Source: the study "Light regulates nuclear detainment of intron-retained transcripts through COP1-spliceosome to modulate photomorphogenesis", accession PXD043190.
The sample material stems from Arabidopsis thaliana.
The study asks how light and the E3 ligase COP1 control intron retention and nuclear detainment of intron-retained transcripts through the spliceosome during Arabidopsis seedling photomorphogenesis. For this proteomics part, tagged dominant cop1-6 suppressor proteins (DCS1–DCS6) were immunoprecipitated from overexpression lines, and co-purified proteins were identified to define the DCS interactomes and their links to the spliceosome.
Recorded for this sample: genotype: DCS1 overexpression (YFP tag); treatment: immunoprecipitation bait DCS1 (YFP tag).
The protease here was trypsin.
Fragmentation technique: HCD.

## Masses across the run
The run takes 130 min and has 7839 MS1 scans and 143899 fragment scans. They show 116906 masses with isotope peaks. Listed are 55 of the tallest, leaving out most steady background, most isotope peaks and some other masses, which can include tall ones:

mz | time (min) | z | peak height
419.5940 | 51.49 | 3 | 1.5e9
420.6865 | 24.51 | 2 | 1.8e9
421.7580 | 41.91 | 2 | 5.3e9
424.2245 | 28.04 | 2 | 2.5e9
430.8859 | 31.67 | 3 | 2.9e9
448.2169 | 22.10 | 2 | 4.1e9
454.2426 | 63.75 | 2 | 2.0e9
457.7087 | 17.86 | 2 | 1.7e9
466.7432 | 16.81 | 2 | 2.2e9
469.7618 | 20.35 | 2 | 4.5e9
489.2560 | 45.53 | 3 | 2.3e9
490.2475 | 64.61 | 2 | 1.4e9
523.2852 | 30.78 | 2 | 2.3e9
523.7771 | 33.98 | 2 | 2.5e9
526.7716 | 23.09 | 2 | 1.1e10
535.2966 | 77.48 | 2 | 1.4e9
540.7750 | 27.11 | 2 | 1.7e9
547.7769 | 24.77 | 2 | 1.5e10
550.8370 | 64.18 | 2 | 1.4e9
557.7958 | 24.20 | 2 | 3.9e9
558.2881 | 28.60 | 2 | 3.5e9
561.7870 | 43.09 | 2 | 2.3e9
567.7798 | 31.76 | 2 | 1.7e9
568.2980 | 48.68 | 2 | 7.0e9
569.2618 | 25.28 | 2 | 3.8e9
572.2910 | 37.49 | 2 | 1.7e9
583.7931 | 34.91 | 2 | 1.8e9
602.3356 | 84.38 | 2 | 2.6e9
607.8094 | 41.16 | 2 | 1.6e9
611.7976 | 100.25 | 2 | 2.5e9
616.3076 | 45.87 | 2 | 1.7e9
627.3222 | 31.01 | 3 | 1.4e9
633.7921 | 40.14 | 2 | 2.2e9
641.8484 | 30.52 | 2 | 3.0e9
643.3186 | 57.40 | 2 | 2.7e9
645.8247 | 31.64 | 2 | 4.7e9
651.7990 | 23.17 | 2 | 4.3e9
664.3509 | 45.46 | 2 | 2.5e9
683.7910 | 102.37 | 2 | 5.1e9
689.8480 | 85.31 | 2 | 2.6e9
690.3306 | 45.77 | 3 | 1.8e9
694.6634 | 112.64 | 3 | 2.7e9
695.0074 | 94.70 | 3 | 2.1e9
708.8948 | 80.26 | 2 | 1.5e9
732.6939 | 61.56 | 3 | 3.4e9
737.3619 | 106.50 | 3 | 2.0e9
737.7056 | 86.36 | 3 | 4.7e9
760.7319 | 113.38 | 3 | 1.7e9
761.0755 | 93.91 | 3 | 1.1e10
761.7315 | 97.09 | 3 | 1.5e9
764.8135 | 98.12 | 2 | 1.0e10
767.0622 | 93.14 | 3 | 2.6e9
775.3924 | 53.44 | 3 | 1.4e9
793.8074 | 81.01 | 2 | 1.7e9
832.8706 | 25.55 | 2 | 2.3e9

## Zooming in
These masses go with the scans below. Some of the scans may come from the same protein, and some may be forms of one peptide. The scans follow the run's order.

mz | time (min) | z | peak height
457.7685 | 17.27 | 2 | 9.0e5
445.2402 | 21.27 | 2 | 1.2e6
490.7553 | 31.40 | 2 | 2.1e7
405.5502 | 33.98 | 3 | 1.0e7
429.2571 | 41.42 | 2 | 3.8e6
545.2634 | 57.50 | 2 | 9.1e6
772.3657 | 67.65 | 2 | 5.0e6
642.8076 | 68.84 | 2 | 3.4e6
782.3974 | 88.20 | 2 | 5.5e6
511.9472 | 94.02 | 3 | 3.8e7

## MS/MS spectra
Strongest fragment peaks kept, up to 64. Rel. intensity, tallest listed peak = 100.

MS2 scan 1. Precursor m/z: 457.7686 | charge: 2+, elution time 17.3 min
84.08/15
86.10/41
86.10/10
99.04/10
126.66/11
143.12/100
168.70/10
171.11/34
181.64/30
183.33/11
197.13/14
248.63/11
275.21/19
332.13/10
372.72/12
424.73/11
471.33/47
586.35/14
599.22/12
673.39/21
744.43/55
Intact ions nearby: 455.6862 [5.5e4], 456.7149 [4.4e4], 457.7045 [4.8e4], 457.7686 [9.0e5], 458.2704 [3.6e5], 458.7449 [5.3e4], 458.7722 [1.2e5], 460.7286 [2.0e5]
Fragment annotation:
275.21	y2
471.33	y4
586.35	y5
673.39	y6
744.43	y7
372.72	y7++
171.11	b2
143.12	a2
197.13	internal PV
84.08	imm. K-NH3
86.10	imm. L/I
Top candidate: GLASDPVKK - firm
Protein: Chlorophyll a-b binding protein CP29.2, chloroplastic (LHCB4.2, Q9XF88)

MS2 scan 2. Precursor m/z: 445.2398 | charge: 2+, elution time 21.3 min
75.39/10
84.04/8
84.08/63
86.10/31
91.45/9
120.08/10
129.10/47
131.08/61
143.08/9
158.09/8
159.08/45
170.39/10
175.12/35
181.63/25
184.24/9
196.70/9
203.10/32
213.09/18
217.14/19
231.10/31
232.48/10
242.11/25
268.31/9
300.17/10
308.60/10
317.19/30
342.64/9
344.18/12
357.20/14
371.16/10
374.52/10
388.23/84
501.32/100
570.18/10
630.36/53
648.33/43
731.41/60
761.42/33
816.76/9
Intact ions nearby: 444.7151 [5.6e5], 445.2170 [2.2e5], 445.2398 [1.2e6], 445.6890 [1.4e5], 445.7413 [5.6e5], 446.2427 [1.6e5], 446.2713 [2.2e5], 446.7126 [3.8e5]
Fragment annotation:
175.12	y1
317.19	y3
388.23	y4
501.32	y5
630.36	y6
731.41	y7
159.08	b2
158.09	y1-NH3
300.17	y3-NH3
357.20	y7-H2O++
242.11	b3-H2O
371.16	b4-H2O
131.08	a2
143.08	internal AA
203.10	internal TE-CO
213.09	internal TE-H2O
231.10	internal TE
344.18	internal TEL
84.04	imm. E-H2O
86.10	imm. L/I
Top candidate: SATELAAAR - firm
Protein: hypothetical protein (AT9943_LOCUS11890, A0A7G2ESJ9)

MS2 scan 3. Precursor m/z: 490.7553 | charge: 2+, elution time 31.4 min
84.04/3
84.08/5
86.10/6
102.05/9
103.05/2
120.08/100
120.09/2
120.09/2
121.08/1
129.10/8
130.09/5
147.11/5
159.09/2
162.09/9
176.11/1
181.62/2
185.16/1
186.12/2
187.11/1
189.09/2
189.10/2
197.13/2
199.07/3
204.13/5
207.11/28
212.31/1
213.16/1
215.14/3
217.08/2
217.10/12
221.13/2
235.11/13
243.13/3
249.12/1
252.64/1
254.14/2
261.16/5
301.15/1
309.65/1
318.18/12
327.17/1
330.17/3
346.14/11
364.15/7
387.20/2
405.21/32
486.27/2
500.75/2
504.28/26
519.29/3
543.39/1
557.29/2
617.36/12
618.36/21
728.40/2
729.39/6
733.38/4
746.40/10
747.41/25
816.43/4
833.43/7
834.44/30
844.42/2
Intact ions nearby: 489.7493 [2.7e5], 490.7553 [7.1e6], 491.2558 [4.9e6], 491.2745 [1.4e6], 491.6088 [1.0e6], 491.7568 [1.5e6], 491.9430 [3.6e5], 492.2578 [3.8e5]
Fragment annotation:
147.11	y1
204.13	y2
261.16	y3
318.18	y4
405.21	y5
504.28	y6
252.64	y6++
617.36	y7
746.40	y8
833.43	y9
235.11	b2
364.15	b3
129.10	y1-H2O
130.09	y1-NH3
186.12	y2-H2O
187.11	y2-NH3
301.15	y4-NH3
387.20	y5-H2O
486.27	y6-H2O
728.40	y8-H2O
217.10	b2-H2O
346.14	b3-H2O
207.11	a2
185.16	internal IV-CO
213.16	internal IV
215.14	internal EI-CO
243.13	internal EI
330.17	internal SEI
84.04	imm. E-H2O
84.08	imm. K-NH3
86.10	imm. L/I
102.05	imm. E
120.08	imm. F
Top candidate: FSEIVSGGGK - firm
Protein: Chloroplast stem-loop binding protein of 41 kDa a, chloroplastic (CSP41A, Q9LYA9)

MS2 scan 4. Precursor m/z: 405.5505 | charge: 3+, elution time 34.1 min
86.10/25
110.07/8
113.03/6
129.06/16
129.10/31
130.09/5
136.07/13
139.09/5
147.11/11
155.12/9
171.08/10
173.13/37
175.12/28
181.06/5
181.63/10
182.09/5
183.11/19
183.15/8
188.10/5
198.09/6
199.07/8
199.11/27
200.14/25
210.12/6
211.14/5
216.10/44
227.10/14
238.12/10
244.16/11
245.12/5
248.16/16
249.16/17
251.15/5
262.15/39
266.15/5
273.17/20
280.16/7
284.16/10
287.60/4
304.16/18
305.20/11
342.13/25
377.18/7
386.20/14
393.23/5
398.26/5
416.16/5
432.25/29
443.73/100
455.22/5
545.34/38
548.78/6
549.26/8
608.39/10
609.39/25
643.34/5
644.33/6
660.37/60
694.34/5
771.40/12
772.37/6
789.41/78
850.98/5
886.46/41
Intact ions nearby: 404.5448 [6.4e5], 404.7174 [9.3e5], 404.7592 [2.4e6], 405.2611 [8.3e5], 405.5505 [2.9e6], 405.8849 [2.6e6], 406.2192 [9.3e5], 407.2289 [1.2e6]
Fragment annotation:
175.12	y1
304.16	y2
432.25	y3
545.34	y4
273.17	y4++
660.37	y5
789.41	y6
886.46	y7
443.73	y7++
216.10	b2
643.34	y5-NH3
771.40	y6-H2O
772.37	y6-NH3
386.20	y6-H2O++
548.78	y9-NH3++
198.09	b2-H2O
199.07	b2-NH3
188.10	a2
183.15	internal LP-CO
199.11	internal PE-CO
211.14	internal LP
227.10	internal PE
342.13	internal PED
86.10	imm. L/I
Top candidate: TNLPEDLKER - firm
Protein: Chloroplast stem-loop binding protein of 41 kDa a, chloroplastic (CSP41A, Q9LYA9)

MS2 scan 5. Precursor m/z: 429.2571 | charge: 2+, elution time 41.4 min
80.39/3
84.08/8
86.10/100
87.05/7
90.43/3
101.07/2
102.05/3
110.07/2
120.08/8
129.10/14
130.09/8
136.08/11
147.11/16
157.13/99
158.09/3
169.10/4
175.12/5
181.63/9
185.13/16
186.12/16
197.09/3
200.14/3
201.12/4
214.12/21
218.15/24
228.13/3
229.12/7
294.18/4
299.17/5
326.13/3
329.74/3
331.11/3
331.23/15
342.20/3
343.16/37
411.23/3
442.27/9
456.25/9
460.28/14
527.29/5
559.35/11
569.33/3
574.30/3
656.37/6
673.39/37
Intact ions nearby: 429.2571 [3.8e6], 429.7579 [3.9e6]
Fragment annotation:
147.11	y1
218.15	y2
331.23	y3
460.28	y4
559.35	y5
673.39	y6
185.13	b2
299.17	b3
527.29	b5
129.10	y1-H2O
130.09	y1-NH3
200.14	y2-H2O
201.12	y2-NH3
442.27	y4-H2O
656.37	y6-NH3
157.13	a2
186.12	internal NV-CO
214.12	internal NV
228.13	internal LN
229.12	internal VE
342.20	internal VEI
343.16	internal NVE
456.25	internal LNVE
84.08	imm. K-NH3
86.10	imm. L/I
87.05	imm. N
102.05	imm. E
Top candidate: ALNVEIAK - good
Protein: hypothetical protein (AT9943_LOCUS11890, A0A7G2ESJ9)

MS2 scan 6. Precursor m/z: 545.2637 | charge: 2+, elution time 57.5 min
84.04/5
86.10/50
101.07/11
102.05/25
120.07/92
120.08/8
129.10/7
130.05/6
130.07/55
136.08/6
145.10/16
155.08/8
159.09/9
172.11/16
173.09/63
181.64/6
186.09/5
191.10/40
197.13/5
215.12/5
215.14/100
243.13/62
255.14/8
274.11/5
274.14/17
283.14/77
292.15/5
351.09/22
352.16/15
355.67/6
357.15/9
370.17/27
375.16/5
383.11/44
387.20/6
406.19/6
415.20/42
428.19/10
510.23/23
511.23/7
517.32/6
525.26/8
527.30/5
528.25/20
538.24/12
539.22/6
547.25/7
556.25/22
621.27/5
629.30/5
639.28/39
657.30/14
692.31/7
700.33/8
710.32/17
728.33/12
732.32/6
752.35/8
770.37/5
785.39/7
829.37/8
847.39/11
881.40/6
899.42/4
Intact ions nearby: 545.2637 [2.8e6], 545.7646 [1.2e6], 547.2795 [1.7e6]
Fragment annotation:
120.07	y1
191.10	y2
292.15	y3
847.39	y8
243.13	b2
525.26	b5
899.42	b8
102.05	y1-H2O
173.09	y2-H2O
274.14	y3-H2O
547.25	y5-H2O
829.37	y8-H2O
881.40	b8-H2O
215.14	a2
155.08	internal PG
186.09	internal GQ
283.14	internal PGQ
357.15	internal SWT-H2O
370.17	internal PGQS
375.16	internal SWT
556.25	internal PGQSW
657.30	internal PGQSWT
84.04	imm. E-H2O
86.10	imm. L/I
101.07	imm. Q
159.09	imm. W
Top candidate: LEPGQSWTAT - firm
Protein: glucose-6-phosphate 1-epimerase (At5g66530, Q9FJY6)

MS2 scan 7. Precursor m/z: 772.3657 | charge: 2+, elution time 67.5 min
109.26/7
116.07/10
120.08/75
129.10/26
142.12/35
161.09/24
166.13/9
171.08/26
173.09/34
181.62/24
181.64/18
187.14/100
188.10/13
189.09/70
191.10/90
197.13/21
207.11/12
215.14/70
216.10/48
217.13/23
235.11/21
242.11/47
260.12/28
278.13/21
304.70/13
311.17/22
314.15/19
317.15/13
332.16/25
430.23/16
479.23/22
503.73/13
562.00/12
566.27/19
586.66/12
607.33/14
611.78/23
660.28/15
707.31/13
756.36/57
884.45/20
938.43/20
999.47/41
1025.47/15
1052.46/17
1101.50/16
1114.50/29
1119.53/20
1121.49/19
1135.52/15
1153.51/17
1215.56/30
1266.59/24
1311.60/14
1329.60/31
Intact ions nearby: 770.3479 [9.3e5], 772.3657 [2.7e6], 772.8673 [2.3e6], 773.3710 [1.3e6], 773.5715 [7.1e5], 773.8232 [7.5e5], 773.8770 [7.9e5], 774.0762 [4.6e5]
Fragment annotation:
191.10	y2
278.13	y3
756.36	y7
884.45	y8
999.47	y9
1114.50	y10
1215.56	y11
1329.60	y12
215.14	b2
430.23	b4
660.28	b6
1119.53	b10
1266.59	b11
173.09	y2-H2O
260.12	y3-H2O
707.31	y13-NH3++
197.13	b2-H2O
311.17	b3-H2O
187.14	a2
161.09	internal ST-CO
171.08	internal ST-H2O
188.10	internal TN-CO
189.09	internal ST
207.11	internal FS-CO
216.10	internal TN
235.11	internal FS
314.15	internal PFS-H2O
317.15	internal TNT
332.16	internal PFS
479.23	internal PFSF
120.08	imm. F
Top candidate: ITNTDDKPFSFSTA - firm
Protein: glucose-6-phosphate 1-epimerase (At5g66530, Q9FJY6)

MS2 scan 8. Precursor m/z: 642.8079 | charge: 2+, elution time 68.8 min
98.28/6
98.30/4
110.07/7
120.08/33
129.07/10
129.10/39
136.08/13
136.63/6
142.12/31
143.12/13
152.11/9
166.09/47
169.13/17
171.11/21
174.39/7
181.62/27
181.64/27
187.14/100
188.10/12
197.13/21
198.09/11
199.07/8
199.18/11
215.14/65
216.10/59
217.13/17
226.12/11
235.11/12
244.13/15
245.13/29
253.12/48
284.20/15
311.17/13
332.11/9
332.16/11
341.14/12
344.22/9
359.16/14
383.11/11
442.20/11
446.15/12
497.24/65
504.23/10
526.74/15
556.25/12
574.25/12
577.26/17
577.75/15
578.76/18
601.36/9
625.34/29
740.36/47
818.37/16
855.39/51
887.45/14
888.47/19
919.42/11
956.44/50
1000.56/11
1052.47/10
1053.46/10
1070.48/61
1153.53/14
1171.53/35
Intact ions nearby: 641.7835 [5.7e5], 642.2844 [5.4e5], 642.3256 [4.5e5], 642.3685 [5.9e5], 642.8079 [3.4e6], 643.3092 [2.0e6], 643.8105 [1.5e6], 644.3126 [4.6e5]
Relative to scan 7, the neutral mass is about 259.12 Da lighter. The peaks in common include that scan's b2. Shifted by that mass: that scan's y7 to 497.24 (y4 here), y8 to 625.34 (y5 here), y9 to 740.36 (y6 here), y10 to 855.39 (y7 here), y11 to 956.44 (y8 here).
Fragment annotation:
166.09	y1
253.12	y2
497.24	y4
625.34	y5
740.36	y6
855.39	y7
956.44	y8
1070.48	y9
1171.53	y10
215.14	b2
235.11	y2-H2O
1052.47	y9-H2O
526.74	y9-H2O++
577.26	y10-H2O++
577.75	y10-NH3++
197.13	b2-H2O
311.17	b3-H2O
187.14	a2
188.10	internal TN-CO
198.09	internal TN-H2O
216.10	internal TN
217.13	internal PF-CO
244.13	internal DK
245.13	internal PF
332.16	internal PFS
359.16	internal DDK
446.15	internal NTDD
120.08	imm. F
Top candidate: ITNTDDKPFSF - firm
Protein: glucose-6-phosphate 1-epimerase (At5g66530, Q9FJY6)

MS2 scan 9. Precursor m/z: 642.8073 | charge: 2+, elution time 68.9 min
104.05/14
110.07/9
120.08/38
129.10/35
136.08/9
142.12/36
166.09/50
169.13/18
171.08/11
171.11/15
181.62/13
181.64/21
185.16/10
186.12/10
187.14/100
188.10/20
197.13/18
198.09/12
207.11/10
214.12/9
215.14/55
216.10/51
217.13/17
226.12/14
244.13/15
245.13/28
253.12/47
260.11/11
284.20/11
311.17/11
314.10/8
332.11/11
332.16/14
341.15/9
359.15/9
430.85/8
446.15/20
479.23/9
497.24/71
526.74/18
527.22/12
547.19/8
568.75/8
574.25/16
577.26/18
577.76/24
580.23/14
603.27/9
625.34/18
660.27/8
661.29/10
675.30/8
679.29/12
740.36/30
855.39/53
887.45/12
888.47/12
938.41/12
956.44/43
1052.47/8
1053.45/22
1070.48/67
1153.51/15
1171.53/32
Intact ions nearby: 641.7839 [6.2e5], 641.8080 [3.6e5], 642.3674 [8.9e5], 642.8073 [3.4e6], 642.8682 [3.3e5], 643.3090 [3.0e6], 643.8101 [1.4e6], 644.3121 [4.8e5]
The same precursor as scan 8 and at about the same time. The peaks in common include scan 8's y2, y4, y5, y6, y7, y8, y9 and y10.
Fragment annotation:
166.09	y1
253.12	y2
497.24	y4
625.34	y5
740.36	y6
855.39	y7
956.44	y8
1070.48	y9
1171.53	y10
215.14	b2
479.23	y4-H2O
1052.47	y9-H2O
1053.45	y9-NH3
526.74	y9-H2O++
1153.51	y10-H2O
577.26	y10-H2O++
577.76	y10-NH3++
197.13	b2-H2O
311.17	b3-H2O
187.14	a2
188.10	internal TN-CO
198.09	internal TN-H2O
216.10	internal TN
217.13	internal PF-CO
244.13	internal DK
245.13	internal PF
314.10	internal TDD-H2O
332.11	internal TDD
332.16	internal PFS
359.15	internal DDK
446.15	internal NTDD
120.08	imm. F
Top candidate: ITNTDDKPFSF - firm
Protein: glucose-6-phosphate 1-epimerase (At5g66530, Q9FJY6)

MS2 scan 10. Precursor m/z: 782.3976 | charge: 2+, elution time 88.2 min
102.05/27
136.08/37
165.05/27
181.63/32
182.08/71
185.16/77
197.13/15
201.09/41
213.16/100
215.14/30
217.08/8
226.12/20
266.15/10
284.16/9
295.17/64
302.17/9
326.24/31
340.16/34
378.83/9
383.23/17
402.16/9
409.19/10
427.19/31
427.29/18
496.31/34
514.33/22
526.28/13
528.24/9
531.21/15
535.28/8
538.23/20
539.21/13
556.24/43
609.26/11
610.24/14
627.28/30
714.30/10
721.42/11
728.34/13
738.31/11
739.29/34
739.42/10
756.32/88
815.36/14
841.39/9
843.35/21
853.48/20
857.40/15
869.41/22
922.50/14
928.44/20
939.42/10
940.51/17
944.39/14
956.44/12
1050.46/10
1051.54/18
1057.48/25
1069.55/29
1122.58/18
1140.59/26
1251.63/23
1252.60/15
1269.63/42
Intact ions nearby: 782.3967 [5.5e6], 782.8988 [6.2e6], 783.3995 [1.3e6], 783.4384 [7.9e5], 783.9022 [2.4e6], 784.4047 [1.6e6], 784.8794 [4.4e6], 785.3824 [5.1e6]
Fragment annotation:
182.08	y1
295.17	y2
213.16	b2
326.24	b3
427.29	b4
514.33	b5
853.48	b8
940.51	b9
1069.55	b10
1140.59	b11
1269.63	b12
496.31	b5-H2O
721.42	b7-H2O
922.50	b9-H2O
1051.54	b10-H2O
1122.58	b11-H2O
1251.63	b12-H2O
1252.60	b12-NH3
185.16	a2
197.13	internal LT-H2O
201.09	internal EA
215.14	internal LT
217.08	internal SE
226.12	internal PQ
284.16	internal LTS-H2O
302.17	internal LTS
340.16	internal PQN
402.16	internal NSEA
427.19	internal SPQN
556.24	internal PQNSE
627.28	internal PQNSEA
102.05	imm. E
136.08	imm. Y
Top candidate: LVLTSPQNSEAEIY - firm
Protein: glucose-6-phosphate 1-epimerase (At5g66530, Q9FJY6)

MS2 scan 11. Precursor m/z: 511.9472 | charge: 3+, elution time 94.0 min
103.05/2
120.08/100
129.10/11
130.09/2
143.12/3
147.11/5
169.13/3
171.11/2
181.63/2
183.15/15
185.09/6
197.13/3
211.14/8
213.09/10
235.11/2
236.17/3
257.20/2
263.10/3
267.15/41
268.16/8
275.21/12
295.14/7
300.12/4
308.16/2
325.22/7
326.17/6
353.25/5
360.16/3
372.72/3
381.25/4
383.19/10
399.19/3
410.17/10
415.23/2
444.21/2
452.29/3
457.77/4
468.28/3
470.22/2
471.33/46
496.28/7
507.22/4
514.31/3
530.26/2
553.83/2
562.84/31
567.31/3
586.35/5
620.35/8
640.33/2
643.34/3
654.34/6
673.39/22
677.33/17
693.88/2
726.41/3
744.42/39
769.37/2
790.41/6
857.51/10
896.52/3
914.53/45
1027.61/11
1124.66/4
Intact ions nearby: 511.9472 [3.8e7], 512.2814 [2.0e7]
Compared with scan 1, the neutral mass is about 619.30 Da heavier. Shared peaks include that scan's y2, y4, y5, y6, y7 and y7++. Moved by the same mass: scan 1's b2 to 790.41 (b7 here).
Fragment annotation:
147.11	y1
275.21	y2
471.33	y4
236.17	y4++
586.35	y5
673.39	y6
744.42	y7
372.72	y7++
857.51	y8
914.53	y9
457.77	y9++
1027.61	y10
514.31	y10++
1124.66	y11
562.84	y11++
620.35	y12++
693.88	y13++
295.14	b2
410.17	b3
507.22	b4
677.33	b6
790.41	b7
129.10	y1-H2O
130.09	y1-NH3
257.20	y2-H2O
726.41	y7-H2O
896.52	y9-H2O
553.83	y11-H2O++
267.15	a2
143.12	internal LG-CO
169.13	internal PV-CO
171.11	internal LG
183.15	internal PL-CO
185.09	internal DP-CO
197.13	internal PV
211.14	internal PL
213.09	internal DP
235.11	internal FD-CO
263.10	internal FD
268.16	internal PLG
300.12	internal SDP
325.22	internal PVK
326.17	internal DPL
360.16	internal FDP
381.25	internal PLGL
383.19	internal DPLG
399.19	internal SDPV
452.29	internal PLGLA
120.08	imm. F
Top candidate: FFDPLGLASDPVKK - firm
Protein: Chlorophyll a-b binding protein CP29.2, chloroplastic (LHCB4.2, Q9XF88)

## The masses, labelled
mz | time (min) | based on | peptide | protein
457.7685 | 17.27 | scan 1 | GLASDPVKK | LHCB4.2
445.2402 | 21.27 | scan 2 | SATELAAAR | hypothetical protein (A0A7G2ESJ9)
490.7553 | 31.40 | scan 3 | FSEIVSGGGK | CSP41A
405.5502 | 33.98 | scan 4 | TNLPEDLKER | CSP41A
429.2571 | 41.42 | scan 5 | ALNVEIAK | hypothetical protein (A0A7G2ESJ9)
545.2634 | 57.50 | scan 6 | LEPGQSWTAT | glucose-6-phosphate 1-epimerase (Q9FJY6)
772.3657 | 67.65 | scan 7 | ITNTDDKPFSFSTA | glucose-6-phosphate 1-epimerase (Q9FJY6)
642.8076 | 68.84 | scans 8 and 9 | ITNTDDKPFSF | glucose-6-phosphate 1-epimerase (Q9FJY6)
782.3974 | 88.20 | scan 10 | LVLTSPQNSEAEIY | glucose-6-phosphate 1-epimerase (Q9FJY6)
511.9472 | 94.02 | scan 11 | FFDPLGLASDPVKK | LHCB4.2

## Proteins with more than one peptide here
- Scans 1 and 11: 2 peptides of Chlorophyll a-b binding protein CP29.2, chloroplastic (LHCB4.2, Q9XF88). These scans cover residues 219-232 of its 287 residues.
- Scans 2 and 5: 2 peptides of hypothetical protein (AT9943_LOCUS11890, A0A7G2ESJ9). These scans cover residues 815-822 and 876-884 of its 1388 residues.
- Scans 3 and 4: 2 peptides of Chloroplast stem-loop binding protein of 41 kDa a, chloroplastic (CSP41A, Q9LYA9). These scans cover residues 131-140 and 365-374 of its 406 residues.
- Scans 6, 7, 8, 9 and 10: 4 peptides of glucose-6-phosphate 1-epimerase (At5g66530, Q9FJY6). These scans cover residues 48-61, 171-184 and 292-301 of its 307 residues.